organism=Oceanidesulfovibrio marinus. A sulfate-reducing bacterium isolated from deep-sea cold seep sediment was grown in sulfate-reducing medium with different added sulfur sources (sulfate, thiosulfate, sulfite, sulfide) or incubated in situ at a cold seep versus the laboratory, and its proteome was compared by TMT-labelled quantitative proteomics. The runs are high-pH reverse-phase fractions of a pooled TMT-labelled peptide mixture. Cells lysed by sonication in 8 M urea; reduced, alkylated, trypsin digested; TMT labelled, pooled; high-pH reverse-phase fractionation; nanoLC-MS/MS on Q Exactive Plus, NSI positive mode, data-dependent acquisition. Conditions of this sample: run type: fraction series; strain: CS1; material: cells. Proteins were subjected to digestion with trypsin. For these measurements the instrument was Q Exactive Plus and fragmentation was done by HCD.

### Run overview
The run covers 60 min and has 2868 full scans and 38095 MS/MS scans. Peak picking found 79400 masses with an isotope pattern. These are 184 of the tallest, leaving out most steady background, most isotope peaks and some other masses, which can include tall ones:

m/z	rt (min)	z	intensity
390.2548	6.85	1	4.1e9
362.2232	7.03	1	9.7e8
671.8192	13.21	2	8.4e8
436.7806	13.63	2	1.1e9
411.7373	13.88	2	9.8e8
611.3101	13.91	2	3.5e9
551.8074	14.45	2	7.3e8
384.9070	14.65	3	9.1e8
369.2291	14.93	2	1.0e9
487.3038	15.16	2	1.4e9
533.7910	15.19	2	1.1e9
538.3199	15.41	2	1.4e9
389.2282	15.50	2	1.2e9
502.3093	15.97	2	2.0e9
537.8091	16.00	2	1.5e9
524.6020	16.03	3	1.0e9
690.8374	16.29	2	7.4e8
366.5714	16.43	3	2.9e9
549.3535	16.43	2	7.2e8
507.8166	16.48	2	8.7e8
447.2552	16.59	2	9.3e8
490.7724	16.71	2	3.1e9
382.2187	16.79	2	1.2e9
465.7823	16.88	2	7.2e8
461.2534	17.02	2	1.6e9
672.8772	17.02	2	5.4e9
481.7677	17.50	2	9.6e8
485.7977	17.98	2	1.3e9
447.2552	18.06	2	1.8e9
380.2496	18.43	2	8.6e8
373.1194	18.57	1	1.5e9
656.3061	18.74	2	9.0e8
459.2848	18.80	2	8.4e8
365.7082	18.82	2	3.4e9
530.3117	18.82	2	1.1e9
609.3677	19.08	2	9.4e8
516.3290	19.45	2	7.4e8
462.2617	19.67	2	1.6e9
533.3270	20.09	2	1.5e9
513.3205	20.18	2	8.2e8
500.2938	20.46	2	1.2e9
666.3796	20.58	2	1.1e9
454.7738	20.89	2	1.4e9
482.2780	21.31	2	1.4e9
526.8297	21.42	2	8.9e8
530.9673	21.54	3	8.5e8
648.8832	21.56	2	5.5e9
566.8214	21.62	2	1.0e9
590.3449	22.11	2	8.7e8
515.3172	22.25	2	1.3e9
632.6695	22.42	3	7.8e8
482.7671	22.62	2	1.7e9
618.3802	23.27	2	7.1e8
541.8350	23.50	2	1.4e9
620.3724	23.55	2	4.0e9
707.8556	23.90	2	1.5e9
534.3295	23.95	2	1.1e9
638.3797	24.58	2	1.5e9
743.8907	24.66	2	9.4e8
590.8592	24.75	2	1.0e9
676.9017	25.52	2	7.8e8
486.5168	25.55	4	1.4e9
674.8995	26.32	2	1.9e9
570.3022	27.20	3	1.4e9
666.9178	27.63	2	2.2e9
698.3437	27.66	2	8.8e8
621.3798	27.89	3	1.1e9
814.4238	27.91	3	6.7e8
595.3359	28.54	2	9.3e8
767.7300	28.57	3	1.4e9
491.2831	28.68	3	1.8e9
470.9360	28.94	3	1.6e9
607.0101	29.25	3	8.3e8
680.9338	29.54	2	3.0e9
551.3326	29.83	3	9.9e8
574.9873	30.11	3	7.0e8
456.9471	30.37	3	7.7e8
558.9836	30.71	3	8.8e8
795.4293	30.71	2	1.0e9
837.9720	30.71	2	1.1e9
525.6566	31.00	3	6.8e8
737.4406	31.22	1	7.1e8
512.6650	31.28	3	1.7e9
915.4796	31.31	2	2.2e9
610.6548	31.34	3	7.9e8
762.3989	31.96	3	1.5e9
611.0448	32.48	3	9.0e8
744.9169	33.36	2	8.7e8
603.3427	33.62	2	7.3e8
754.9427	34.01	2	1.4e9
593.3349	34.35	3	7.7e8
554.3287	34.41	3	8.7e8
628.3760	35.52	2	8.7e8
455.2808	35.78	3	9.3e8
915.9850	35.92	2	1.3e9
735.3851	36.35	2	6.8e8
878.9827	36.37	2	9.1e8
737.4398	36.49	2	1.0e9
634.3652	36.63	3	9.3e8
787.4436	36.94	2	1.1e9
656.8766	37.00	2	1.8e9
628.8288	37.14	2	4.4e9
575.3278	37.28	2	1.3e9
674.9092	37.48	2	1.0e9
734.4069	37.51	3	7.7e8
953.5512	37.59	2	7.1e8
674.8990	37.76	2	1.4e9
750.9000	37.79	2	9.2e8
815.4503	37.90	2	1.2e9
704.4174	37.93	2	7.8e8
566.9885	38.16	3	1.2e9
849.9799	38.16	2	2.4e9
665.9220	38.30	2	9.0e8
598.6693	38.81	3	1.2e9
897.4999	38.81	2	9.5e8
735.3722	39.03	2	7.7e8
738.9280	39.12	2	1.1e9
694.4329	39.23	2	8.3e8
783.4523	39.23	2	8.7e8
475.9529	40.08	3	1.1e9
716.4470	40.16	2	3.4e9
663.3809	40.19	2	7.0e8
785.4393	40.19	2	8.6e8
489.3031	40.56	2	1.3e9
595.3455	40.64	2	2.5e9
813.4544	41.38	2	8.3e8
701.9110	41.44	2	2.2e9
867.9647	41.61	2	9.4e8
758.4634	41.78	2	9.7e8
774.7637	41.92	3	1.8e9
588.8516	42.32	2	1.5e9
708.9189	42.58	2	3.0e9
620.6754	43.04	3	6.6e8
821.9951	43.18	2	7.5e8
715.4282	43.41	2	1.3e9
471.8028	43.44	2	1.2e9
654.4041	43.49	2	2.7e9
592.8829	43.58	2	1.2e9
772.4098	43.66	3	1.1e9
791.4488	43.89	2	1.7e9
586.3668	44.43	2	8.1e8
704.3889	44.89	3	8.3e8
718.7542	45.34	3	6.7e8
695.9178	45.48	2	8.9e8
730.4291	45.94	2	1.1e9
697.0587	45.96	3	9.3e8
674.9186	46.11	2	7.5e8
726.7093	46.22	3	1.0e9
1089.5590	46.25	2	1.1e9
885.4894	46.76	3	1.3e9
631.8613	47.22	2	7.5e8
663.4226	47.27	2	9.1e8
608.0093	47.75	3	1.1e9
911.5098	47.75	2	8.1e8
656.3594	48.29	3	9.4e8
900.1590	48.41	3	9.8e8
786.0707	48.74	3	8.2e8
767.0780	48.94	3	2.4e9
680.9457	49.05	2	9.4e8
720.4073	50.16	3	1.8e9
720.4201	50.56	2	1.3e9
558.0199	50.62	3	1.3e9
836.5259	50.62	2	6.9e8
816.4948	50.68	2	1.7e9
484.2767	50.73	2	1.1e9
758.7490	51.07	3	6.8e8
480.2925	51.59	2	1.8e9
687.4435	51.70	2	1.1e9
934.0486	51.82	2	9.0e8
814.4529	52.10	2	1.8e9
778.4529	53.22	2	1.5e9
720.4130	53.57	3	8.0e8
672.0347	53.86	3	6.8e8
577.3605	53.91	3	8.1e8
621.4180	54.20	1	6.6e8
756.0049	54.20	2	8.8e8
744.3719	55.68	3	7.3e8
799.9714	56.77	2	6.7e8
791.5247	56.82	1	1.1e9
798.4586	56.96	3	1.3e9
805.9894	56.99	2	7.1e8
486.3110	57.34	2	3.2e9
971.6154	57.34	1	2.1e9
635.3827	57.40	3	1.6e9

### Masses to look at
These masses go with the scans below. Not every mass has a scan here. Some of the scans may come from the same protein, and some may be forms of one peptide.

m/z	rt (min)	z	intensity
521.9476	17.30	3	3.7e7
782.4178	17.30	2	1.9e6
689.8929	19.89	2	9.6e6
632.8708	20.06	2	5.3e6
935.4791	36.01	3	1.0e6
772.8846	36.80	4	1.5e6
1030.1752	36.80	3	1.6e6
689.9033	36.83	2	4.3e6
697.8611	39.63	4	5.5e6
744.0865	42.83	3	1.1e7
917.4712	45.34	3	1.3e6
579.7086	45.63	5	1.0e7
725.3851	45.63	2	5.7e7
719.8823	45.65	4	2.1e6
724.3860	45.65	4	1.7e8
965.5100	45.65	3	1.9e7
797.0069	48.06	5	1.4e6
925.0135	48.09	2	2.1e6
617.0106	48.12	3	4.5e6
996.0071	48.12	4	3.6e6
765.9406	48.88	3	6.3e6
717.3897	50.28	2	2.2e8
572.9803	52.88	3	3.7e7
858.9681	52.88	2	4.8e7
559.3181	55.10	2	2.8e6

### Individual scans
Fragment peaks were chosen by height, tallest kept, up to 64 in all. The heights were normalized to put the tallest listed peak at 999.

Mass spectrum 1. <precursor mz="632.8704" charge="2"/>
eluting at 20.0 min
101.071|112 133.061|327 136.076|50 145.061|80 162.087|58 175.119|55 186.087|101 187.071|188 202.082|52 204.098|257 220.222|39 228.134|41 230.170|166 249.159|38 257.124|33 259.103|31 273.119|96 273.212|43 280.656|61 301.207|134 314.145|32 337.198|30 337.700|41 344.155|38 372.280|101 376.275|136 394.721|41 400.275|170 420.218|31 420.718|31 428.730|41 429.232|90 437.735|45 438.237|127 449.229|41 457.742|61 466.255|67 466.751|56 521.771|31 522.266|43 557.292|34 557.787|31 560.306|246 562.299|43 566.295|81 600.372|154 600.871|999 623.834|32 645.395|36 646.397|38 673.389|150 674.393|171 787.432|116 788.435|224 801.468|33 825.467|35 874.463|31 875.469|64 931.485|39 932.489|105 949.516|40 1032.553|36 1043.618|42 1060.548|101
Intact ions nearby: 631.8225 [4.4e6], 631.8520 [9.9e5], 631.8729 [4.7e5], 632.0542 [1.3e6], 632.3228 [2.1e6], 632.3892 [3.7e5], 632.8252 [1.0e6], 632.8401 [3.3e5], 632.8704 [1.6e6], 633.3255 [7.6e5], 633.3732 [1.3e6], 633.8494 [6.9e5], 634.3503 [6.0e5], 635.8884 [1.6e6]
Interpreted peaks: none
ID: none found

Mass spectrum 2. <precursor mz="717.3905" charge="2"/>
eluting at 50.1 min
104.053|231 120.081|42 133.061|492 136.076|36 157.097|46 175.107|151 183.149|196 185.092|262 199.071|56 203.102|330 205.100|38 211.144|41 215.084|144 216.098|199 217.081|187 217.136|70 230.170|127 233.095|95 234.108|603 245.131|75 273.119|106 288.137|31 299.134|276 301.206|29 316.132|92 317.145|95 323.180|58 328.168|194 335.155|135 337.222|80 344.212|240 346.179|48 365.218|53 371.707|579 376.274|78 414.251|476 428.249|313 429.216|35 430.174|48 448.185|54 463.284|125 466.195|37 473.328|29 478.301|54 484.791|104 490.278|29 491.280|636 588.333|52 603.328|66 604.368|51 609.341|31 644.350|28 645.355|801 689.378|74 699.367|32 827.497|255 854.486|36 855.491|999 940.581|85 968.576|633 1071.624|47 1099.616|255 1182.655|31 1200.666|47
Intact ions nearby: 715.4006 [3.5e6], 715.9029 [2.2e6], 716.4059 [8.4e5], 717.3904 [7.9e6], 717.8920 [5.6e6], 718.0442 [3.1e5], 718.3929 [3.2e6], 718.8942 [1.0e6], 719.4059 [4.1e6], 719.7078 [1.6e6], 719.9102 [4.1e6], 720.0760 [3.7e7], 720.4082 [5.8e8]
Interpreted peaks: 133.061 -> y1, 234.108 -> y2, 335.155 -> y3, 466.195 -> y4, 344.212 -> b1, 491.280 -> b2, 588.333 -> b3, 645.355 -> b4, 855.491 -> b6, 968.576 -> b7, 1099.616 -> b8, 1200.666 -> b9, 216.098 -> y2-18, 217.081 -> y2-17, 317.145 -> y3-18, 448.185 -> y4-18, 1182.655 -> b9-18, 463.284 -> a2, 827.497 -> a6, 940.581 -> a7, 1071.624 -> a8, 175.107 -> int. TT-28, 183.149 -> int. PI-28, 185.092 -> int. TT-18, 203.102 -> int. TT, 205.100 -> int. MT-28, 211.144 -> int. PI, 215.084 -> int. MT-18, 217.136 -> int. LM-28, 233.095 -> int. MT, 245.131 -> int. LM, 328.168 -> int. LMT-18, 346.179 -> int. LMT, 365.218 -> int. PGPI, 478.301 -> int. PGPIL, 609.341 -> int. PGPILM, 104.053 -> imm M, 120.081 -> imm F, 230.170 -> whole tag
ID: (tmt)-NFPGPILMTTN, 99%
From: Hydroxylamine reductase (priS, A0ABX6NGL5)

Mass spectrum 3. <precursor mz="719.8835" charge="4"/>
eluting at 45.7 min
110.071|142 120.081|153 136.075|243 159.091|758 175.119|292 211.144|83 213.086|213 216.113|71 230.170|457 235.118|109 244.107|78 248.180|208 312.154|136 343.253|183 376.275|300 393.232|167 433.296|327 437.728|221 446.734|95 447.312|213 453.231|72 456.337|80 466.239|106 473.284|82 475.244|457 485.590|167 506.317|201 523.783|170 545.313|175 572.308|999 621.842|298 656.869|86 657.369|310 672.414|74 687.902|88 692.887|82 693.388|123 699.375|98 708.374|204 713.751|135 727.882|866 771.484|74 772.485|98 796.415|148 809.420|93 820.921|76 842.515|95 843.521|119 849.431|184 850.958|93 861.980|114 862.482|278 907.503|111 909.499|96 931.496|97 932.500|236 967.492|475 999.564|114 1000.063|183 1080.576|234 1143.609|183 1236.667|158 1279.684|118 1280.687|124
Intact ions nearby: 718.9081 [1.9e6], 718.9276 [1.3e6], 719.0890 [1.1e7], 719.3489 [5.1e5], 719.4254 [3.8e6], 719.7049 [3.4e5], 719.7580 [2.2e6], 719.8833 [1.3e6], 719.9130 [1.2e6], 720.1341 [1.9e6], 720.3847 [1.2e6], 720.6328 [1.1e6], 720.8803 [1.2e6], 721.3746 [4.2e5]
Interpreted peaks: 376.275 -> y1, 447.312 -> y2, 796.415 -> y5, 909.499 -> y6, 523.783 -> y7(2+), 1143.609 -> y8, 572.308 -> y8(2+), 621.842 -> y9(2+), 727.882 -> y11(2+), 485.590 -> y11(3+), 820.921 -> y12(2+), 849.431 -> y13(2+), 545.313 -> b3, 708.374 -> b4, 809.420 -> b5, 967.492 -> b7, 1080.576 -> b8, 1236.667 -> b10, 213.086 -> int. PD, 216.113 -> int. GW-28, 235.118 -> int. PH, 244.107 -> int. GW, 312.154 -> int. PDV, 110.071 -> imm H, 136.075 -> imm Y, 159.091 -> imm W, 230.170 -> whole tag
ID: (tmt)-DSIYTTGLVGWPDVPHID(-h2o)HDAK(tmt), 45%; alternatively (tmt)-DSIYTTGLVGWPDVPHIDHD(-h2o)AK(tmt), 45%
The peaks do not settle the modification site.
From: Hydroxylamine reductase (priS, A0ABX6NGL5)

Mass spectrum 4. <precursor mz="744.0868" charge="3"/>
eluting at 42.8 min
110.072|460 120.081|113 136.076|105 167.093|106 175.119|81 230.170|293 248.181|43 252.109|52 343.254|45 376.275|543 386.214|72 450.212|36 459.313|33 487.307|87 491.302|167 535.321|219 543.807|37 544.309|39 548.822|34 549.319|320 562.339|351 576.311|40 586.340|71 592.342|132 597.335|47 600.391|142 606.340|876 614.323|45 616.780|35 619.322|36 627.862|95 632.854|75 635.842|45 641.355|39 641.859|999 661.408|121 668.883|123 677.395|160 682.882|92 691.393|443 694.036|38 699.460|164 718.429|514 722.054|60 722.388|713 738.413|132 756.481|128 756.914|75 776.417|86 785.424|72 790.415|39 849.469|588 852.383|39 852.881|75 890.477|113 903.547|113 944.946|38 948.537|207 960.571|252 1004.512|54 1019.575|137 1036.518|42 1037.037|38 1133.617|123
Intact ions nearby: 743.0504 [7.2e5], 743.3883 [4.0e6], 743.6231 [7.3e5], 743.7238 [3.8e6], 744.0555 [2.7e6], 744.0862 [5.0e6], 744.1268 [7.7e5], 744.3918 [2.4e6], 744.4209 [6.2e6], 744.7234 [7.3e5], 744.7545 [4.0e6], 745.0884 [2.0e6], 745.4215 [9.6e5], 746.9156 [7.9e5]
Interpreted peaks: 376.275 -> y1, 491.302 -> y2, 562.339 -> y3, 661.408 -> y4, 718.429 -> y5, 849.469 -> y6, 948.537 -> y7, 1019.575 -> y8, 1133.617 -> y9, 635.842 -> y10(2+), 487.307 -> b3, 600.391 -> b4, 699.460 -> b5, 756.481 -> b6, 903.547 -> b7, 960.571 -> b8, 549.319 -> b9(2+), 606.340 -> b10(2+), 641.859 -> b11(2+), 691.393 -> b12(2+), 756.914 -> b13(2+), 785.424 -> b14(2+), 597.335 -> b10-18(2+), 632.854 -> b11-18(2+), 682.882 -> b12-17(2+), 776.417 -> b14-18(2+), 459.313 -> a3, 738.413 -> prec-17(3+), 252.109 -> int. HN, 110.072 -> imm H, 120.081 -> imm F, 230.170 -> whole tag
ID: (tmt)-GTVLVGFGHNAVMGVADK(tmt), 99%
From: Hydroxylamine reductase (priS, A0ABX6NGL5)

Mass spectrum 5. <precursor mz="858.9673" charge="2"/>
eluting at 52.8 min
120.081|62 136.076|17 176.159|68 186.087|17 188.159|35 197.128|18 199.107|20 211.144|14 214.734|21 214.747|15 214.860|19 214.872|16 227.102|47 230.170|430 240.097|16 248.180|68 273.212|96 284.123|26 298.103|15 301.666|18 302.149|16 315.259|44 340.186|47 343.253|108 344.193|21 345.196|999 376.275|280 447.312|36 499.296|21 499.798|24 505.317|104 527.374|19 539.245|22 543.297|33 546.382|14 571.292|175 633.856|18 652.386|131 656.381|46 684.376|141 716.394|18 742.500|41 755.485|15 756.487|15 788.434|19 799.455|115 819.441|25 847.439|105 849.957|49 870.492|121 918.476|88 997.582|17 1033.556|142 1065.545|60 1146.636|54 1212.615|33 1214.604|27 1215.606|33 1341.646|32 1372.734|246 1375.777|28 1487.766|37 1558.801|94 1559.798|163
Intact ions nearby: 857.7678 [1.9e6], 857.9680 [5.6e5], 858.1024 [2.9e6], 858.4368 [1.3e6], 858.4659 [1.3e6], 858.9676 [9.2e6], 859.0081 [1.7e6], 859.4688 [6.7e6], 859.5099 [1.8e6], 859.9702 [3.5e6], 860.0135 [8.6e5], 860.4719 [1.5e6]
Interpreted peaks: 376.275 -> y1, 505.317 -> y2, 652.386 -> y3, 799.455 -> y4, 870.492 -> y5, 1033.556 -> y6, 1146.636 -> y7, 1372.734 -> y9, 345.196 -> b1, 571.292 -> b3, 684.376 -> b4, 847.439 -> b5, 918.476 -> b6, 1065.545 -> b7, 1212.615 -> b8, 1341.646 -> b9, 543.297 -> a3, 656.381 -> a4, 819.441 -> a5, 849.957 -> prec-18(2+), 199.107 -> int. PE-28, 227.102 -> int. PE, 340.186 -> int. PEI, 120.081 -> imm F, 136.076 -> imm Y, 230.170 -> whole tag
ID: (tmt)-DPEIYAFFEK(tmt), 99%
From: Hydroxylamine reductase (priS, A0ABX6NGL5)

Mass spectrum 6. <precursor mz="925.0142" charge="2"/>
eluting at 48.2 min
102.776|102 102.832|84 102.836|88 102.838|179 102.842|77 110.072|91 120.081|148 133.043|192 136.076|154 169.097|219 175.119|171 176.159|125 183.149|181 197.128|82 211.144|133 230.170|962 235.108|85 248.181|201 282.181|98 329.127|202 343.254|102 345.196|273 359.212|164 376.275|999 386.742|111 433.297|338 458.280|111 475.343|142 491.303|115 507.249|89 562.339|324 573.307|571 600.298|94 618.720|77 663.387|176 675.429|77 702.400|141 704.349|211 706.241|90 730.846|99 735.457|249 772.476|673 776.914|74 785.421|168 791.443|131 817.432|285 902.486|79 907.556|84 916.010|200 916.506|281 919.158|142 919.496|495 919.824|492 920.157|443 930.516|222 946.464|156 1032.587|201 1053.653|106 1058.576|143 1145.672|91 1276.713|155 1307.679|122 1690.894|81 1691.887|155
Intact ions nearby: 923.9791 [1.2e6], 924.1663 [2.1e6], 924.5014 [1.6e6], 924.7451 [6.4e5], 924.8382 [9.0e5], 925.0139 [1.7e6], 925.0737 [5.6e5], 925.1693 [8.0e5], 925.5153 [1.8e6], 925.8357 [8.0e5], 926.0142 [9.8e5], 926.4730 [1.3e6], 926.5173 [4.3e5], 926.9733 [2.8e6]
Interpreted peaks: 376.275 -> y1, 433.297 -> y2, 562.339 -> y3, 663.387 -> y4, 791.443 -> y5, 919.496 -> y6, 1032.587 -> y7, 1145.672 -> y8, 1276.713 -> y9, 345.196 -> b1, 458.280 -> b2, 573.307 -> b3, 704.349 -> b4, 817.432 -> b5, 930.516 -> b6, 1058.576 -> b7, 916.010 -> prec-18(2+), 230.170 -> whole tag, 916.506 -> prec-18(2+)+i
ID: (tmt)-DLDMLLQQTEGK(tmt), 99%
From: Hydroxylamine reductase (priS, A0ABX6NGL5)

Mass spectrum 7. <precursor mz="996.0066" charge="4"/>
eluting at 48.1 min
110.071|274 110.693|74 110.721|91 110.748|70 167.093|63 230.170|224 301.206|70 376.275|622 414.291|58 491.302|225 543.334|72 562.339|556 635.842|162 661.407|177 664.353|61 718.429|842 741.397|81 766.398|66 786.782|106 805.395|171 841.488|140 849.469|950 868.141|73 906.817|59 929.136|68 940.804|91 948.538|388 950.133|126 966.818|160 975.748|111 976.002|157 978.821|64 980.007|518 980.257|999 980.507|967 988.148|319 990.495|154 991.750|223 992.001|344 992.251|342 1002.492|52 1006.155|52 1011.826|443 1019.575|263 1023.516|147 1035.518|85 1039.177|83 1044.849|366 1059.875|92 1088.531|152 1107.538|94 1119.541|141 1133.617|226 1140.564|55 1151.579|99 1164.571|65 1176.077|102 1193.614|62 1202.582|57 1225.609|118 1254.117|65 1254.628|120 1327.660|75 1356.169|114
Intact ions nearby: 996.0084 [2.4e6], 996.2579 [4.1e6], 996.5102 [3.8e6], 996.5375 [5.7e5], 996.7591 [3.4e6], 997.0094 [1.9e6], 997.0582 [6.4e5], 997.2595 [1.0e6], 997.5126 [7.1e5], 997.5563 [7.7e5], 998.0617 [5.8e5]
Against scan 4, this peptide measures about 1750.76 Da heavier. The peaks in common include that scan's y3, y4, y5, y6, y7, y8, y9 and y10(2+).
Interpreted peaks: 376.275 -> y1, 491.302 -> y2, 562.339 -> y3, 661.407 -> y4, 718.429 -> y5, 849.469 -> y6, 948.538 -> y7, 1019.575 -> y8, 1133.617 -> y9, 635.842 -> y10(2+), 664.353 -> y11(2+), 766.398 -> y13(2+), 786.782 -> y19(3+), 868.141 -> y21(3+), 301.206 -> b1, 414.291 -> b2, 543.334 -> b3, 805.395 -> b5, 1119.541 -> b16(2+), 1176.077 -> b17(2+), 1225.609 -> b18(2+), 1254.117 -> b19(2+), 1327.660 -> b20(2+), 1356.169 -> b21(2+), 950.133 -> b22(3+), 988.148 -> b23(3+), 1011.826 -> b24(3+), 1044.849 -> b25(3+), 1088.531 -> b26(3+), 1107.538 -> b27(3+), 1140.564 -> b28(3+), 1202.582 -> b30(3+), 741.397 -> b5-64, 980.007 -> prec-64(4+), 991.750 -> prec-17(4+), 110.071 -> imm H, 230.170 -> whole tag, 980.257 -> prec-64(4+)+i, 980.507 -> prec-64(4+)+2i, 992.001 -> prec-17(4+)+i, 992.251 -> prec-17(4+)+2i, 1254.628 -> b19(2+)+i
ID: (tmt)-ALEM(ox)DGWTDDEDK(tmt)GTVLVGFGHNAVMGVADK(tmt), 99%
From: Hydroxylamine reductase (priS, A0ABX6NGL5)

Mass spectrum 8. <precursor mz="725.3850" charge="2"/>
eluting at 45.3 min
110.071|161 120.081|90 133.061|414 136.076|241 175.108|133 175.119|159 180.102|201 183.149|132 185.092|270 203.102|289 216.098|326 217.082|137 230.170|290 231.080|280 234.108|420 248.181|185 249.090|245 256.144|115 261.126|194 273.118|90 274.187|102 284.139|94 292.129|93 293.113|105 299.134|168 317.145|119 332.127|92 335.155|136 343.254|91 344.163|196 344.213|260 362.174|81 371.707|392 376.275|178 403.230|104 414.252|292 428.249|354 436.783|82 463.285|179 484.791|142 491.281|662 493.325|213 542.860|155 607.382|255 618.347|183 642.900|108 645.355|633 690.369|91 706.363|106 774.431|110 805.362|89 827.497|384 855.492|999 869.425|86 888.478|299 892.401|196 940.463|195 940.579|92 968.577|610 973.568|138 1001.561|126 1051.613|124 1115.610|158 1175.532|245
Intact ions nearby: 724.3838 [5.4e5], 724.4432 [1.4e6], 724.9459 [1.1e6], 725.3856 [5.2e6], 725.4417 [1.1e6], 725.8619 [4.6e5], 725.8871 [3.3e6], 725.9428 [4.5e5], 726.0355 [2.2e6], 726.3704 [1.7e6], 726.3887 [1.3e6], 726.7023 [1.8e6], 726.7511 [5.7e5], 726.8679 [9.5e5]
Relative to scan 2, this peptide measures about 15.99 Da heavier. The peaks in common include that scan's b1, b2, b4, b6, b7, y1, y2 and y3. Shifted by that mass: that scan's b8 to 1115.610.
Interpreted peaks: 133.061 -> y1, 234.108 -> y2, 335.155 -> y3, 344.213 -> b1, 491.281 -> b2, 645.355 -> b4, 855.492 -> b6, 968.577 -> b7, 1115.610 -> b8, 216.098 -> y2-18, 217.082 -> y2-17, 317.145 -> y3-18, 1051.613 -> b8-64, 463.285 -> a2, 827.497 -> a6, 940.579 -> a7, 344.163 -> int. LM(ox)T-18, 362.174 -> int. LM(ox)T, 120.081 -> imm F, 230.170 -> whole tag
ID: (tmt)-NFPGPILM(ox)TTN, 99%
From: Hydroxylamine reductase (priS, A0ABX6NGL5)

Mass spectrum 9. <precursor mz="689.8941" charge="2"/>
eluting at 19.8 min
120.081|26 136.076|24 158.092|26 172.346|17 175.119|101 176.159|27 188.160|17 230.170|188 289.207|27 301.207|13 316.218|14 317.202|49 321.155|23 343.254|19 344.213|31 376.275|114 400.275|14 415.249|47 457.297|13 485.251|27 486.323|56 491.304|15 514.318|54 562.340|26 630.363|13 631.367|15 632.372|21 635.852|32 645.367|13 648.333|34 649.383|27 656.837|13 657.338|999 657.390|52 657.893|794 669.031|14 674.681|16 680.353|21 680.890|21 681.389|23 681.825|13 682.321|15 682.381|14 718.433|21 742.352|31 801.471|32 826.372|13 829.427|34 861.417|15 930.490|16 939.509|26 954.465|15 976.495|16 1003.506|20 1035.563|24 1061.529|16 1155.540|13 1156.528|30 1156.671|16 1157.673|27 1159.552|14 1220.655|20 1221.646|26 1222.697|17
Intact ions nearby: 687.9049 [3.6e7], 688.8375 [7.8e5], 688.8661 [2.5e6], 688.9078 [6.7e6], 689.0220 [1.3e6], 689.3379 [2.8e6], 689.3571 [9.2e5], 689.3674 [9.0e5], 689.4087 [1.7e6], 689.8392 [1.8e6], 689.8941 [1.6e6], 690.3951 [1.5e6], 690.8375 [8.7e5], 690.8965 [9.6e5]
Compared with scan 7, the neutral mass is about 2602.22 Da lighter. Recurring here: that scan's y1, y2, y3 and y5.
Interpreted peaks: 376.275 -> y1, 491.304 -> y2, 562.340 -> y3, 718.433 -> y5, 1035.563 -> y8, 344.213 -> b1, 415.249 -> b2, 514.318 -> b3, 1003.506 -> b8, 801.471 -> y6-64, 939.509 -> b8-64, 316.218 -> a1, 486.323 -> a3, 657.893 -> prec-64(2+), 680.890 -> prec-18(2+), 230.170 -> whole tag, 681.389 -> prec-18(2+)+i
ID: (tmt)-NAVM(ox)GVADK(tmt), 85%
From: Hydroxylamine reductase (priS, A0ABX6NGL5)

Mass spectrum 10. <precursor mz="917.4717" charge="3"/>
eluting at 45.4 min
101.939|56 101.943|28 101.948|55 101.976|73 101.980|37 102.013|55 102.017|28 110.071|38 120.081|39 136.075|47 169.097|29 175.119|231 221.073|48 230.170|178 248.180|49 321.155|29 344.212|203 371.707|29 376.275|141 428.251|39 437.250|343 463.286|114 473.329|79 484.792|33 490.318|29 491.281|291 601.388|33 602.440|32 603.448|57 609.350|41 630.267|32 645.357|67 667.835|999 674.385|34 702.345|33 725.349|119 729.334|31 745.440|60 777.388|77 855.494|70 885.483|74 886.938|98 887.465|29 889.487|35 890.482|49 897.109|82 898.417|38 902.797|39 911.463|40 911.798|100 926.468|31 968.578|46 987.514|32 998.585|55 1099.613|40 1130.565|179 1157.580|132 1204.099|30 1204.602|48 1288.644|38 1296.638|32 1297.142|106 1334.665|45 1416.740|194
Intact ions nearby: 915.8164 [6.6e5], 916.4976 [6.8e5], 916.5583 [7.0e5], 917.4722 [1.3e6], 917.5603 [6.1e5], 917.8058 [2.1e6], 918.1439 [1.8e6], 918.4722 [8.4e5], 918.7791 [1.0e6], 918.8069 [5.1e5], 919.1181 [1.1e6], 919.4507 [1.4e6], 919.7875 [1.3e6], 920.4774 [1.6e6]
Against scan 2, this peptide measures about 1316.63 Da heavier. Recurring here: scan 2's b1, b2, b4, b6, b7 and b8.
Interpreted peaks: 175.119 -> y1, 437.250 -> y3, 777.388 -> y6, 1334.665 -> y10, 667.835 -> y10(2+), 725.349 -> y11(2+), 1130.565 -> y19(2+), 1204.099 -> y20(2+), 344.212 -> b1, 491.281 -> b2, 645.357 -> b4, 855.494 -> b6, 968.578 -> b7, 1099.613 -> b8, 1416.740 -> b11, 987.514 -> b15(2+), 1157.580 -> b18(2+), 1288.644 -> b20(2+), 321.155 -> y2-17, 463.286 -> a2, 911.463 -> prec-18(3+), 911.798 -> prec-17(3+), 120.081 -> imm F, 136.075 -> imm Y, 230.170 -> whole tag, 1204.602 -> y20(2+)+i
ID: (tmt)-NFPGPILMTTN(deam)C(cam)LQRPQDVYR, 99%
From: Hydroxylamine reductase (priS, A0ABX6NGL5)

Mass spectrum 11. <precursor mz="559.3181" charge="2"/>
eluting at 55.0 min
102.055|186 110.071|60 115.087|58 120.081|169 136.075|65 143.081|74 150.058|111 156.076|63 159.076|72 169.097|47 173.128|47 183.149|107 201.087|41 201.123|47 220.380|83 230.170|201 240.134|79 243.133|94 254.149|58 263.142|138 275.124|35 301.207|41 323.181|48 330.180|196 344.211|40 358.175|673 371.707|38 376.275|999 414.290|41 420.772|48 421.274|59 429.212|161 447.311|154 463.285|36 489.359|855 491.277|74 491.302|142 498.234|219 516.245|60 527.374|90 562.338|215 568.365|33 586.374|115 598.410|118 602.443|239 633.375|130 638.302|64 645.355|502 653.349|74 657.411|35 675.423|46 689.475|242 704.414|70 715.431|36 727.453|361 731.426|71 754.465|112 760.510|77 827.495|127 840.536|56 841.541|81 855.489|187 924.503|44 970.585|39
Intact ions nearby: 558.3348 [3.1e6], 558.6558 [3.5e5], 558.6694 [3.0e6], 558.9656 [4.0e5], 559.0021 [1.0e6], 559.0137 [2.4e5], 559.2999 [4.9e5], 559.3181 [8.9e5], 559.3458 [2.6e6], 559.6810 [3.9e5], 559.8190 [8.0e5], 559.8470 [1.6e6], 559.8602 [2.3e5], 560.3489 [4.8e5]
Relative to scan 2, this peptide measures about 316.14 Da lighter. The peaks in common include that scan's b1, b2, b4 and b6.
Interpreted peaks: 150.058 -> y1, 263.142 -> y2, 344.211 -> b1, 491.277 -> b2, 645.355 -> b4, 855.489 -> b6, 463.285 -> a2, 827.495 -> a6, 120.081 -> imm F, 230.170 -> whole tag
ID: (tmt)-NFPGPILM, 60%
From: Hydroxylamine reductase (priS, A0ABX6NGL5), if the peptide is right

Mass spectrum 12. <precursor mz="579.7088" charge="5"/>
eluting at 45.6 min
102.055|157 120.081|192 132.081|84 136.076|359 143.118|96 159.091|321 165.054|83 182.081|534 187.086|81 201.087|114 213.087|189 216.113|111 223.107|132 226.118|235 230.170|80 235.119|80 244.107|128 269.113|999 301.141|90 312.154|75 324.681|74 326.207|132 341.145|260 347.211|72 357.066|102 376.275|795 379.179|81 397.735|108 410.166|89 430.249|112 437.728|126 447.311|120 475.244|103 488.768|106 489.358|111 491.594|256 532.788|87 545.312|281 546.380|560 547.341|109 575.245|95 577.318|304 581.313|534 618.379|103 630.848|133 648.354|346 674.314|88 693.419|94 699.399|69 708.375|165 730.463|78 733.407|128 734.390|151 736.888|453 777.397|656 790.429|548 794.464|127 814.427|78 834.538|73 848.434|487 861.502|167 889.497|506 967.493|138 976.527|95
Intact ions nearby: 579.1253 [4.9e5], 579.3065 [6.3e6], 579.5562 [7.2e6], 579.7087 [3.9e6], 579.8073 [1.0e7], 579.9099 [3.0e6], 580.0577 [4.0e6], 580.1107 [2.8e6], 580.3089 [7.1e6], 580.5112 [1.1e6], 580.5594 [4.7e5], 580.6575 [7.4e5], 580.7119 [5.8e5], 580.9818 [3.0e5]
Interpreted peaks: 376.275 -> y1, 447.311 -> y2, 699.399 -> y4, 814.427 -> y5, 532.788 -> y7(2+), 581.313 -> y8(2+), 630.848 -> y9(2+), 736.888 -> y11(2+), 491.594 -> y11(3+), 545.312 -> b3, 708.375 -> b4, 967.493 -> b7, 312.154 -> int. PDV, 136.076 -> imm Y, 159.091 -> imm W, 230.170 -> whole tag
ID: (tmt)-DSIYTTGLVGWPDVPHIDHDAK(tmt), 99%
From: Hydroxylamine reductase (priS, A0ABX6NGL5)
Probably mixed in: (tmt)-EAFAEAPQDSFVTM(ox)GIK(tmt), charge 4, m/z 579.56; its peaks: 430.249 -> b2, 489.358 -> y2, 546.380 -> y3, 577.318 -> b3, 648.354 -> b4, 693.419 -> y4, 777.397 -> b5, 794.464 -> y5, 848.434 -> b6

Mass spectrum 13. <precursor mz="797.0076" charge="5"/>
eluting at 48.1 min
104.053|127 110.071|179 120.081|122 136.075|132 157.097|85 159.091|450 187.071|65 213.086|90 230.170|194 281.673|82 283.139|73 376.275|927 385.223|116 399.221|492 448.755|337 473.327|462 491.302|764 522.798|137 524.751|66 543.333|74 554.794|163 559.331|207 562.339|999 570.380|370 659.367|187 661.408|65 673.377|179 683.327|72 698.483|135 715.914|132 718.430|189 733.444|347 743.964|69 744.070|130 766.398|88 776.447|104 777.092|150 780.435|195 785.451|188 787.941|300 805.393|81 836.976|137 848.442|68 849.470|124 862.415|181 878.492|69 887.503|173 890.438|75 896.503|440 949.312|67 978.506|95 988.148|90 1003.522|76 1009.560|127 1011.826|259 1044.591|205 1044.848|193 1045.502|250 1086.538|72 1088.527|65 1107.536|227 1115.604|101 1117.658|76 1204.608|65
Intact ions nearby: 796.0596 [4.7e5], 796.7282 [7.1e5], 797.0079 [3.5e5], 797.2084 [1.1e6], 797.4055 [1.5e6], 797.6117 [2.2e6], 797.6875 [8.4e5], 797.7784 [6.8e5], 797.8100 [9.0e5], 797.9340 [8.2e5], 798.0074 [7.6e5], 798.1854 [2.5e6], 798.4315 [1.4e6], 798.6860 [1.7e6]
Same neutral mass as scan 7, in a different charge state and at about the same time. Shared peaks include scan 7's b27(3+), y1, y2, y3, y4, y5, y6 and y13(2+).
Interpreted peaks: 376.275 -> y1, 491.302 -> y2, 562.339 -> y3, 281.673 -> y3(2+), 661.408 -> y4, 718.430 -> y5, 849.470 -> y6, 766.398 -> y13(2+), 978.506 -> y24(3+), 543.333 -> b3, 805.393 -> b5, 862.415 -> b6, 988.148 -> b23(3+), 1011.826 -> b24(3+), 1044.848 -> b25(3+), 1088.527 -> b26(3+), 1107.536 -> b27(3+), 1115.604 -> y9-18, 157.097 -> int. VG, 187.071 -> int. AD, 104.053 -> imm M, 110.071 -> imm H, 120.081 -> imm F, 159.091 -> imm W, 230.170 -> whole tag
ID: (tmt)-ALEM(ox)DGWTDDEDK(tmt)GTVLVGFGHNAVMGVADK(tmt), 90%
From: Hydroxylamine reductase (priS, A0ABX6NGL5)

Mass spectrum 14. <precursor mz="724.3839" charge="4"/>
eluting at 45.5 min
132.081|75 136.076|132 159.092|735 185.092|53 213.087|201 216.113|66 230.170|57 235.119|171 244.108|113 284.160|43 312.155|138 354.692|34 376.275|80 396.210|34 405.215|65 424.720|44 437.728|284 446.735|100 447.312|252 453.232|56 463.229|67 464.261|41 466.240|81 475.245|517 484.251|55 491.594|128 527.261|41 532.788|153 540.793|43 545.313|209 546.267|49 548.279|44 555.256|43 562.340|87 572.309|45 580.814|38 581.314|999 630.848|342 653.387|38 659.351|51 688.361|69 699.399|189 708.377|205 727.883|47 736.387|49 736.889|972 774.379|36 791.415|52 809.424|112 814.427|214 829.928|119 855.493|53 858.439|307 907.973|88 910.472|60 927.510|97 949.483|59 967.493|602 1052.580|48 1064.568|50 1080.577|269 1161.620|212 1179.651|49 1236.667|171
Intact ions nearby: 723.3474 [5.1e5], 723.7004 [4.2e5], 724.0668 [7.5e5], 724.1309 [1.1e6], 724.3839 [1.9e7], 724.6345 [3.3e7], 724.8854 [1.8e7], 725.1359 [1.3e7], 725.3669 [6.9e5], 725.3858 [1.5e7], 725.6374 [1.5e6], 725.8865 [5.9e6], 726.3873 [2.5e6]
The same neutral mass as scan 12, in a different charge state and at about the same time. Shared peaks include scan 12's y2, y4, y5, y7(2+), y8(2+), y9(2+), y11(2+) and y11(3+).
Interpreted peaks: 376.275 -> y1, 447.312 -> y2, 562.340 -> y3, 699.399 -> y4, 814.427 -> y5, 927.510 -> y6, 464.261 -> y6(2+), 1064.568 -> y7, 532.788 -> y7(2+), 1161.620 -> y8, 581.314 -> y8(2+), 630.848 -> y9(2+), 688.361 -> y10(2+), 736.889 -> y11(2+), 491.594 -> y11(3+), 829.928 -> y12(2+), 858.439 -> y13(2+), 907.973 -> y14(2+), 545.313 -> b3, 708.377 -> b4, 809.424 -> b5, 910.472 -> b6, 967.493 -> b7, 1080.577 -> b8, 1179.651 -> b9, 1236.667 -> b10, 572.309 -> y8-18(2+), 727.883 -> y11-18(2+), 791.415 -> b5-18, 949.483 -> b7-18, 1052.580 -> a8, 185.092 -> int. PD-28, 213.087 -> int. PD, 216.113 -> int. GW-28, 235.119 -> int. PH, 244.108 -> int. GW, 312.155 -> int. PDV, 463.229 -> int. PHID, 546.267 -> int. PDVPH, 659.351 -> int. PDVPHI, 136.076 -> imm Y, 159.092 -> imm W, 230.170 -> whole tag
ID: (tmt)-DSIYTTGLVGWPDVPHIDHDAK(tmt), 99%
From: Hydroxylamine reductase (priS, A0ABX6NGL5)

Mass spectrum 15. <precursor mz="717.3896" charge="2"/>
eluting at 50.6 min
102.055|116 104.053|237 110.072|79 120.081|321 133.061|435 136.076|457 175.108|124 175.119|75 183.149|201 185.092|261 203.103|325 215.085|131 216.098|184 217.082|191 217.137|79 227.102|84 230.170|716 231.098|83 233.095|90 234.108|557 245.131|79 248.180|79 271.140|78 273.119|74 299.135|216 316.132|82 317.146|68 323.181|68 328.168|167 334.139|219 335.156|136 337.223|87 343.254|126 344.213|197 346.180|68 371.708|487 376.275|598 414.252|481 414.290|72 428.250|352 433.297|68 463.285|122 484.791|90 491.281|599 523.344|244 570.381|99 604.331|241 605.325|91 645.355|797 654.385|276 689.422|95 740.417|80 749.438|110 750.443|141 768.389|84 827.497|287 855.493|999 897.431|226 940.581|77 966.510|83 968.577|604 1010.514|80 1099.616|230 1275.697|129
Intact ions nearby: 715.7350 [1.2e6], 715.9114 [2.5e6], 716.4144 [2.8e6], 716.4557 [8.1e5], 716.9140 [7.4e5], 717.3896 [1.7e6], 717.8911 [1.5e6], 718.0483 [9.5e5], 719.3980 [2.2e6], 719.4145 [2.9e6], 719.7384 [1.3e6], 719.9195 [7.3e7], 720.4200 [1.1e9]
The same precursor as scan 2. Shared peaks include that scan's b2, b4, b6, b7, b8, y1, y2 and y3.
Interpreted peaks: 133.061 -> y1, 234.108 -> y2, 335.156 -> y3, 344.213 -> b1, 491.281 -> b2, 645.355 -> b4, 855.493 -> b6, 968.577 -> b7, 1099.616 -> b8, 216.098 -> y2-18, 217.082 -> y2-17, 317.146 -> y3-18, 463.285 -> a2, 827.497 -> a6, 940.581 -> a7, 328.168 -> int. LMT-18, 346.180 -> int. LMT, 104.053 -> imm M, 120.081 -> imm F, 230.170 -> whole tag
ID: (tmt)-NFPGPILMTTN, 99%
From: Hydroxylamine reductase (priS, A0ABX6NGL5)

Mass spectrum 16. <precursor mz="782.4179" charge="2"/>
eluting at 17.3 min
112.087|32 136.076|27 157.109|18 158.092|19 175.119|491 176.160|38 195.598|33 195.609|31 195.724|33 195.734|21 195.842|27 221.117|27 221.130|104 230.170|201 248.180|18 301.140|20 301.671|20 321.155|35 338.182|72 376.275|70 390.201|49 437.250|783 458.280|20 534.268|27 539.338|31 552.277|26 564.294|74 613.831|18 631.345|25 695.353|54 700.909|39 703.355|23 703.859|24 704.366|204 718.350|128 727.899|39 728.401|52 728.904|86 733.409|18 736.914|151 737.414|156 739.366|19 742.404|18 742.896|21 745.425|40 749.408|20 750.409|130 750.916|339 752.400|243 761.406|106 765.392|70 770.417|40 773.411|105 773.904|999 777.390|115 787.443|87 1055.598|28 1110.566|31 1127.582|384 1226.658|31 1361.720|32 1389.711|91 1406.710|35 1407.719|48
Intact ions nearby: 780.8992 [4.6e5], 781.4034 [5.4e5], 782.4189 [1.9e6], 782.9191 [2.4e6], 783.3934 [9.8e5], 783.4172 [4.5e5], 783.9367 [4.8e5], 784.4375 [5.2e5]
Against scan 10, the neutral mass is about 1186.57 Da lighter. The peaks in common include scan 10's y1, y3 and y6. Shifted by that mass, divided by the ion's charge: scan 10's b18(2+) to 564.294 (b7(2+) here), b20(2+) to 695.353 (b9(2+) here).
Interpreted peaks: 175.119 -> y1, 338.182 -> y2, 437.250 -> y3, 552.277 -> y4, 777.390 -> y6, 390.201 -> b1, 631.345 -> b3, 787.443 -> b4, 1127.582 -> b7, 564.294 -> b7(2+), 1226.658 -> b8, 613.831 -> b8(2+), 1389.711 -> b9, 695.353 -> b9(2+), 157.109 -> y1-18, 158.092 -> y1-17, 321.155 -> y2-17, 534.268 -> y4-18, 770.417 -> b4-17, 1110.566 -> b7-17, 1361.720 -> a9, 773.411 -> prec-18(2+), 773.904 -> prec-17(2+), 112.087 -> imm R-17, 136.076 -> imm Y, 230.170 -> whole tag
ID: (tmt)-C(cam)LQRPQDVYR, 99%
From: Hydroxylamine reductase (priS, A0ABX6NGL5)

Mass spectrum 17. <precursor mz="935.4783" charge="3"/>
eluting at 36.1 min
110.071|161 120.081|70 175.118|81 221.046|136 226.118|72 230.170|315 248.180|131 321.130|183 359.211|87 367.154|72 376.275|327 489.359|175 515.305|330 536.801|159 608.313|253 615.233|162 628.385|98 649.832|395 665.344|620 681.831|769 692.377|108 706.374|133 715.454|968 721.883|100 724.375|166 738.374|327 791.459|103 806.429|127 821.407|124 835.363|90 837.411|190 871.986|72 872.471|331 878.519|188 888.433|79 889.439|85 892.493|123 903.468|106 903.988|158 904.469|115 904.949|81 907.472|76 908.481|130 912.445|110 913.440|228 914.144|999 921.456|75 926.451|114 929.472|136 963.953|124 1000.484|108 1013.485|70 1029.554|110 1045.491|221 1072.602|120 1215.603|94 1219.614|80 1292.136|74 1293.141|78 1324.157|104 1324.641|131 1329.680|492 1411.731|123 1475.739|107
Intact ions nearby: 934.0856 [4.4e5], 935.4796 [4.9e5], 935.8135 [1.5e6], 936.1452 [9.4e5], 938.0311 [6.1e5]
Interpreted peaks: 376.275 -> y1, 489.359 -> y2, 715.454 -> y4, 878.519 -> y5, 1072.602 -> y7, 536.801 -> y7(2+), 1329.680 -> y9, 665.344 -> y9(2+), 721.883 -> y10(2+), 888.433 -> y13(2+), 515.305 -> b3, 628.385 -> b4, 791.459 -> b5, 892.493 -> b6, 1029.554 -> b7, 608.313 -> b9(2+), 681.831 -> b10(2+), 1475.739 -> b11, 738.374 -> b11(2+), 963.953 -> b15(2+), 1045.491 -> b16(2+), 1411.731 -> b11-64, 914.144 -> prec-64(3+), 929.472 -> prec-18(3+), 615.233 -> int. PC(cam)HGY, 110.071 -> imm H, 230.170 -> whole tag
ID: (tmt)-GIDIYTHGEM(ox)IPC(cam)HGYPELK(tmt), 99%
From: Hydroxylamine reductase (priS, A0ABX6NGL5)

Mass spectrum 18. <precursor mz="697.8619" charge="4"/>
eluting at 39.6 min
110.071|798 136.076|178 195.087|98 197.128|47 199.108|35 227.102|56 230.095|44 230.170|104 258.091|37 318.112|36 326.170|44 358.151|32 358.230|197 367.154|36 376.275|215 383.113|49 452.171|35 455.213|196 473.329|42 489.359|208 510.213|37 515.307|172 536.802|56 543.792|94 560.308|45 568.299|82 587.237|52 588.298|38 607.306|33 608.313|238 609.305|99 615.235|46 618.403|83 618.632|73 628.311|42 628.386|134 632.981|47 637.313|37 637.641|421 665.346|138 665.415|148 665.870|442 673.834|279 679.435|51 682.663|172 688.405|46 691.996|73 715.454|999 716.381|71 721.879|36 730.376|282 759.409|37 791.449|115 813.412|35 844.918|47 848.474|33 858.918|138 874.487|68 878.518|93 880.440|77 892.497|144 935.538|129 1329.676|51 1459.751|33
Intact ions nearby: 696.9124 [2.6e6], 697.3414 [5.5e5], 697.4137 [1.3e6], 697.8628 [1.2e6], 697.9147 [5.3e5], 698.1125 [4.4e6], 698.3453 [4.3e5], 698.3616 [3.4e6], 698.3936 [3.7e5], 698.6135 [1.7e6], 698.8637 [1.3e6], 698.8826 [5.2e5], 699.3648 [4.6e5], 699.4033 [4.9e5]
Compared with scan 17, the neutral mass is about 15.99 Da lighter. Recurring here: that scan's y1, y2, y4, y5, y7(2+), y9, y9(2+) and y10(2+). Shifted by that mass, divided by the ion's charge: scan 17's b10(2+) to 673.834, b11 to 1459.751, b11(2+) to 730.376, y13(2+) to 880.440.
Interpreted peaks: 376.275 -> y1, 489.359 -> y2, 618.403 -> y3, 715.454 -> y4, 358.230 -> y4(2+), 878.518 -> y5, 935.538 -> y6, 536.802 -> y7(2+), 1329.676 -> y9, 665.346 -> y9(2+), 721.879 -> y10(2+), 880.440 -> y13(2+), 632.981 -> y14(3+), 515.307 -> b3, 628.386 -> b4, 791.449 -> b5, 892.497 -> b6, 543.792 -> b8(2+), 608.313 -> b9(2+), 673.834 -> b10(2+), 1459.751 -> b11, 730.376 -> b11(2+), 858.918 -> b13(2+), 618.632 -> b14(3+), 637.641 -> b15(3+), 691.996 -> b16(3+), 874.487 -> b6-18, 195.087 -> int. HG, 199.108 -> int. PE-28, 227.102 -> int. PE, 230.095 -> int. PC(cam)-28, 258.091 -> int. PC(cam), 318.112 -> int. GEM, 358.151 -> int. HGY, 452.171 -> int. PC(cam)HG, 615.235 -> int. PC(cam)HGY, 110.071 -> imm H, 136.076 -> imm Y, 230.170 -> whole tag
ID: (tmt)-GIDIYTHGEMIPC(cam)HGYPELK(tmt), 99%
From: Hydroxylamine reductase (priS, A0ABX6NGL5)

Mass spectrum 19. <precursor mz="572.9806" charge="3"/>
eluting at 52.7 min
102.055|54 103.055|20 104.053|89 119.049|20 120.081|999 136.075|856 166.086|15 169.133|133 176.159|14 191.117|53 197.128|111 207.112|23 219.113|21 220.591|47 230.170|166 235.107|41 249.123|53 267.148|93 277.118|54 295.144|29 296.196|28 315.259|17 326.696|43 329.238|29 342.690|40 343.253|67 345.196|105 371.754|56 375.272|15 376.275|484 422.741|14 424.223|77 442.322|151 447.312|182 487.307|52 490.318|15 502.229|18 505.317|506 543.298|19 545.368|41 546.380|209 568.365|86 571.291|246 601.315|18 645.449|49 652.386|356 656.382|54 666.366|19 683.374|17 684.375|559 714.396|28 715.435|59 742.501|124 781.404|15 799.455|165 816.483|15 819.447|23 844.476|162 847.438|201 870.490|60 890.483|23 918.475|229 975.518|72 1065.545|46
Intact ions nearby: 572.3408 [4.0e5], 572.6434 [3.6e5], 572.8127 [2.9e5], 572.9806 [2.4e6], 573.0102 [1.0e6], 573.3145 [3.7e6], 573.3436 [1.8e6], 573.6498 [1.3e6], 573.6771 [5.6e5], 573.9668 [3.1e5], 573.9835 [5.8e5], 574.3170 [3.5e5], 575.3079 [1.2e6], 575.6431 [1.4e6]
The same neutral mass as scan 5, at another charge and at about the same time. The peaks in common include that scan's b5, b6, b7, y1, y2, y3, y4 and y5.
Interpreted peaks: 376.275 -> y1, 505.317 -> y2, 652.386 -> y3, 326.696 -> y3(2+), 799.455 -> y4, 870.490 -> y5, 345.196 -> b1, 571.291 -> b3, 684.375 -> b4, 847.438 -> b5, 918.475 -> b6, 1065.545 -> b7, 487.307 -> y2-18, 666.366 -> b4-18, 543.298 -> a3, 656.382 -> a4, 819.447 -> a5, 890.483 -> a6, 191.117 -> int. AF-28, 207.112 -> int. YA-28, 219.113 -> int. AF, 235.107 -> int. YA, 249.123 -> int. FE-28, 267.148 -> int. FF-28, 277.118 -> int. FE, 295.144 -> int. FF, 102.055 -> imm E, 120.081 -> imm F, 136.075 -> imm Y, 230.170 -> whole tag
ID: (tmt)-DPEIYAFFEK(tmt), 99%
From: Hydroxylamine reductase (priS, A0ABX6NGL5)
Probably mixed in: (tmt)-LPGAFEMPVVAK(tmt), charge 3, m/z 573.01; its peaks: 447.312 -> y2, 546.380 -> y3, 568.365 -> b4, 645.449 -> y4, 715.435 -> b5, 742.501 -> y5, 844.476 -> b6, 975.518 -> b7

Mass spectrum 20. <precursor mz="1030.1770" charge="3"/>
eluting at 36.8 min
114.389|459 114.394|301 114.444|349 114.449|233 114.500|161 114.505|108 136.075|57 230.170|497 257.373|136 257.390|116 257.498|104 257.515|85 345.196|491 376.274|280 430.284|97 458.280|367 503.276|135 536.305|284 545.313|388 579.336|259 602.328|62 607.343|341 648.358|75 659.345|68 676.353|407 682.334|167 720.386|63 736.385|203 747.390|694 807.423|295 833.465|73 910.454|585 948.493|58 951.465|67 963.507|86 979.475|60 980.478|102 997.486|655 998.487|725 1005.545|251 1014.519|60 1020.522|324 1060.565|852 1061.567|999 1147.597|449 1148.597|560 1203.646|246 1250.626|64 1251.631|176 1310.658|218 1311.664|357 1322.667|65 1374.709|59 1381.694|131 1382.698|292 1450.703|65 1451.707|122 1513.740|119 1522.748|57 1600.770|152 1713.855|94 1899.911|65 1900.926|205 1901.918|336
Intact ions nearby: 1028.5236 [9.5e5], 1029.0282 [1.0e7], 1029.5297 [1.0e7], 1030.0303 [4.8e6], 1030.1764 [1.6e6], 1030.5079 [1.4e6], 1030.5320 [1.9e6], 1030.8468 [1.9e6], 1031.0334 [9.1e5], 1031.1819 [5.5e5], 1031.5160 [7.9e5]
Interpreted peaks: 579.336 -> y5, 1005.545 -> y9, 503.276 -> y9(2+), 1203.646 -> y11, 602.328 -> y11(2+), 659.345 -> y12(2+), 1374.709 -> y13, 720.386 -> b4, 833.465 -> b5, 948.493 -> b6, 1450.703 -> b11, 997.486 -> y19-18(2+), 136.075 -> imm Y, 230.170 -> whole tag
ID: (tmt)-TM(ox)ELLDEANTSTYGNPTPTEVPLGHR, 90%
From: Hydroxylamine reductase (priS, A0ABX6NGL5)
Probably mixed in: (tmt)-DLSMAYSPGVAEAC(cam)K(tmt), charge 2, m/z 1029.03; its peaks: 376.274 -> y1, 458.280 -> b2, 536.305 -> y2, 545.313 -> b3, 607.343 -> y3, 676.353 -> b4, 736.385 -> y4, 747.390 -> b5, 807.423 -> y5, 910.454 -> b6, 963.507 -> y7, 1060.565 -> y8, 1147.597 -> y9, 1250.626 -> b10, 1310.658 -> y10, 1381.694 -> y11

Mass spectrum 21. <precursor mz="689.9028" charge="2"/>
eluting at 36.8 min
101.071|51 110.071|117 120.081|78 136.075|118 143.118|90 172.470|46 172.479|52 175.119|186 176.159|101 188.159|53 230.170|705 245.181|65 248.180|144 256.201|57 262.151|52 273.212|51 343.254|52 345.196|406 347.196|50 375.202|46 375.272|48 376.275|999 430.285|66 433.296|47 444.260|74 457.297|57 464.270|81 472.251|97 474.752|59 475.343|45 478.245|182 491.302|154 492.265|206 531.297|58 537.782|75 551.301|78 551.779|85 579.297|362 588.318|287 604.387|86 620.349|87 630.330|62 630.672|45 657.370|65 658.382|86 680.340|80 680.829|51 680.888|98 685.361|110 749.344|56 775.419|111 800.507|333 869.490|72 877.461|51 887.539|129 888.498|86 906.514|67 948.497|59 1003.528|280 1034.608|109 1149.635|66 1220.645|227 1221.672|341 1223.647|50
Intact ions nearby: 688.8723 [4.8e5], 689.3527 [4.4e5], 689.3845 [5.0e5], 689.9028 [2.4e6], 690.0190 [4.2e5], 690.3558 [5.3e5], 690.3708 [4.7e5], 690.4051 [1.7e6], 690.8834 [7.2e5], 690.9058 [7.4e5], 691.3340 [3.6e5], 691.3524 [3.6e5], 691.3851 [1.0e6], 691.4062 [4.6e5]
Interpreted peaks: 376.275 -> y1, 491.302 -> y2, 604.387 -> y3, 800.507 -> y5, 887.539 -> y6, 1034.608 -> y7, 345.196 -> b1, 492.265 -> b2, 579.297 -> b3, 775.419 -> b5, 888.498 -> b6, 1003.528 -> b7, 464.270 -> a2, 551.301 -> a3, 120.081 -> imm F, 230.170 -> whole tag
ID: (tmt)-DFSPVIN(deam)K(tmt), 99%
From: Hydroxylamine reductase (priS, A0ABX6NGL5)

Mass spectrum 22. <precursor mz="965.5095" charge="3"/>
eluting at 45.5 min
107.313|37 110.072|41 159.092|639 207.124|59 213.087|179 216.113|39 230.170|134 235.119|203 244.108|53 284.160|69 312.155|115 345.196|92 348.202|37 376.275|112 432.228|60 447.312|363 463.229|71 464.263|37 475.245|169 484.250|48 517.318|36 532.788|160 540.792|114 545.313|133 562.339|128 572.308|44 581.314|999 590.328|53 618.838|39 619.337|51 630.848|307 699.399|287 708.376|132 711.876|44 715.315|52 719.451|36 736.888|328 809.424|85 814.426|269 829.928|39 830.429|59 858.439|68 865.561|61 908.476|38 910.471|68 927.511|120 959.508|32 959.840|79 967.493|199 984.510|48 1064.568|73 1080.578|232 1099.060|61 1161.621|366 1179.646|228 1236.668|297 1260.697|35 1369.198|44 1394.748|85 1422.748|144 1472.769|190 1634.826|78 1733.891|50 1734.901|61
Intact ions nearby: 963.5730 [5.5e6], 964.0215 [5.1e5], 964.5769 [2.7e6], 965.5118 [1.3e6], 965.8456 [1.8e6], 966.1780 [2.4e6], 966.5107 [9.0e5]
The same neutral mass as scan 14, at another charge and at about the same time. Shared peaks include that scan's y7, y7(2+), y8, y8(2+), y9(2+), y11(2+), y12(2+) and y13(2+).
Interpreted peaks: 376.275 -> y1, 447.312 -> y2, 562.339 -> y3, 699.399 -> y4, 814.426 -> y5, 927.511 -> y6, 464.263 -> y6(2+), 1064.568 -> y7, 532.788 -> y7(2+), 1161.621 -> y8, 581.314 -> y8(2+), 1260.697 -> y9, 630.848 -> y9(2+), 1472.769 -> y11, 736.888 -> y11(2+), 829.928 -> y12(2+), 858.439 -> y13(2+), 345.196 -> b1, 432.228 -> b2, 545.313 -> b3, 708.376 -> b4, 809.424 -> b5, 910.471 -> b6, 967.493 -> b7, 1080.578 -> b8, 1179.646 -> b9, 1236.668 -> b10, 1422.748 -> b11, 1634.826 -> b13, 1733.891 -> b14, 984.510 -> b16(2+), 572.308 -> y8-18(2+), 517.318 -> a3, 1394.748 -> a11, 959.508 -> prec-18(3+), 959.840 -> prec-17(3+), 207.124 -> int. PH-28, 213.087 -> int. PD, 216.113 -> int. GW-28, 235.119 -> int. PH, 244.108 -> int. GW, 312.155 -> int. PDV, 348.202 -> int. PHI, 463.229 -> int. PHID, 715.315 -> int. PHIDHD, 110.072 -> imm H, 159.092 -> imm W, 230.170 -> whole tag, 830.429 -> y12(2+)+i, 1734.901 -> b14+i
ID: (tmt)-DSIYTTGLVGWPDVPHIDHDAK(tmt), 99%
From: Hydroxylamine reductase (priS, A0ABX6NGL5)

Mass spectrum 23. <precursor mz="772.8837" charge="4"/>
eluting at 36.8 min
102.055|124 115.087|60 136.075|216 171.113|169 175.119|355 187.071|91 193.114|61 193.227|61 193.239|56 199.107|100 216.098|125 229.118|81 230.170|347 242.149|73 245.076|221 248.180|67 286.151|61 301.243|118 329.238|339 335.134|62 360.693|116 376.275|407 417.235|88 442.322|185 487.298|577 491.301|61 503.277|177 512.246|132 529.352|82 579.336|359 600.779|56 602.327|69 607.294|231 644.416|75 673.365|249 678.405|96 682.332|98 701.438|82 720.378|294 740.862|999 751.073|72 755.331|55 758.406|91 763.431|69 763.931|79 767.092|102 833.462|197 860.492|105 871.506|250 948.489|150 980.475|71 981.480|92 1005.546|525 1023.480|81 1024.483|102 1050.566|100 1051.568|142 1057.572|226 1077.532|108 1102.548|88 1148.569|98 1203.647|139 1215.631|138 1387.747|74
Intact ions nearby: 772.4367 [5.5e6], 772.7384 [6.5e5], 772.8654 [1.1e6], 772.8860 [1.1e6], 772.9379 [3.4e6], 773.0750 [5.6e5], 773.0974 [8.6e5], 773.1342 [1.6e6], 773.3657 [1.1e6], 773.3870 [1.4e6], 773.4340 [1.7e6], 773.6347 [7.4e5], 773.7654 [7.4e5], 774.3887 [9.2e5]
The same neutral mass as scan 20, at another charge and at about the same time. Recurring here: scan 20's b4, b5, b6, y5, y9, y9(2+), y11 and y11(2+).
Interpreted peaks: 175.119 -> y1, 579.336 -> y5, 678.405 -> y6, 1005.546 -> y9, 503.277 -> y9(2+), 1203.647 -> y11, 602.327 -> y11(2+), 607.294 -> b3, 720.378 -> b4, 833.462 -> b5, 948.489 -> b6, 1077.532 -> b7, 1148.569 -> b8, 335.134 -> int. YGN, 102.055 -> imm E, 136.075 -> imm Y, 230.170 -> whole tag
ID: (tmt)-TM(ox)ELLDEANTSTYGNPTPTEVPLGHR, 90%
From: Hydroxylamine reductase (priS, A0ABX6NGL5)

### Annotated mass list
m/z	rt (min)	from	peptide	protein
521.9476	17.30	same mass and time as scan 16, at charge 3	(tmt)-C(cam)LQRPQDVYR	priS
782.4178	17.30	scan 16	(tmt)-C(cam)LQRPQDVYR	priS
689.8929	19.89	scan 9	(tmt)-NAVM(ox)GVADK(tmt)	priS
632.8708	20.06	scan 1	unassigned	-
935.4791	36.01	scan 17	(tmt)-GIDIYTHGEM(ox)IPC(cam)HGYPELK(tmt)	priS
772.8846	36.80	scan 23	(tmt)-TM(ox)ELLDEANTSTYGNPTPTEVPLGHR	priS
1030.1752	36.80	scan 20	(tmt)-TM(ox)ELLDEANTSTYGNPTPTEVPLGHR	priS
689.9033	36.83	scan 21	(tmt)-DFSPVIN(deam)K(tmt)	priS
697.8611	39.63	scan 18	(tmt)-GIDIYTHGEMIPC(cam)HGYPELK(tmt)	priS
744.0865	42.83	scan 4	(tmt)-GTVLVGFGHNAVMGVADK(tmt)	priS
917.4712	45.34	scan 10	(tmt)-NFPGPILMTTN(deam)C(cam)LQRPQDVYR	priS
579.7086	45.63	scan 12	(tmt)-DSIYTTGLVGWPDVPHIDHDAK(tmt)	priS
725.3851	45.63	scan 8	(tmt)-NFPGPILM(ox)TTN	priS
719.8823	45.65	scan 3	(tmt)-DSIYTTGLVGWPDVPHID(-h2o)HDAK(tmt) (site uncertain)	priS
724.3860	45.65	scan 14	(tmt)-DSIYTTGLVGWPDVPHIDHDAK(tmt)	priS
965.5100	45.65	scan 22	(tmt)-DSIYTTGLVGWPDVPHIDHDAK(tmt)	priS
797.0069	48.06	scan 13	(tmt)-ALEM(ox)DGWTDDEDK(tmt)GTVLVGFGHNAVMGVADK(tmt)	priS
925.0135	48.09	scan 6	(tmt)-DLDMLLQQTEGK(tmt)	priS
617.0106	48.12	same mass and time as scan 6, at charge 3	(tmt)-DLDMLLQQTEGK(tmt)	priS
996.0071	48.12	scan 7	(tmt)-ALEM(ox)DGWTDDEDK(tmt)GTVLVGFGHNAVMGVADK(tmt)	priS
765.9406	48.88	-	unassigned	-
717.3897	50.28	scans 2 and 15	(tmt)-NFPGPILMTTN	priS
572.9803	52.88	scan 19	(tmt)-DPEIYAFFEK(tmt)	priS
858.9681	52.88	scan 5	(tmt)-DPEIYAFFEK(tmt)	priS
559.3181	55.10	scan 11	(tmt)-NFPGPILM (uncertain)	priS, if the peptide is right

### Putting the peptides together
- Scans 2, 3, 4, 5, 6, 7, 8, 9, 10, 12, 13, 14, 15, 16, 17, 18, 19, 20, 21, 22 and 23: 12 peptides of Hydroxylamine reductase (priS, A0ABX6NGL5). These scans cover residues 170-179, 209-234, 248-279, 301-343 and 347-385 of its 551 residues. Scan 11 may belong here too.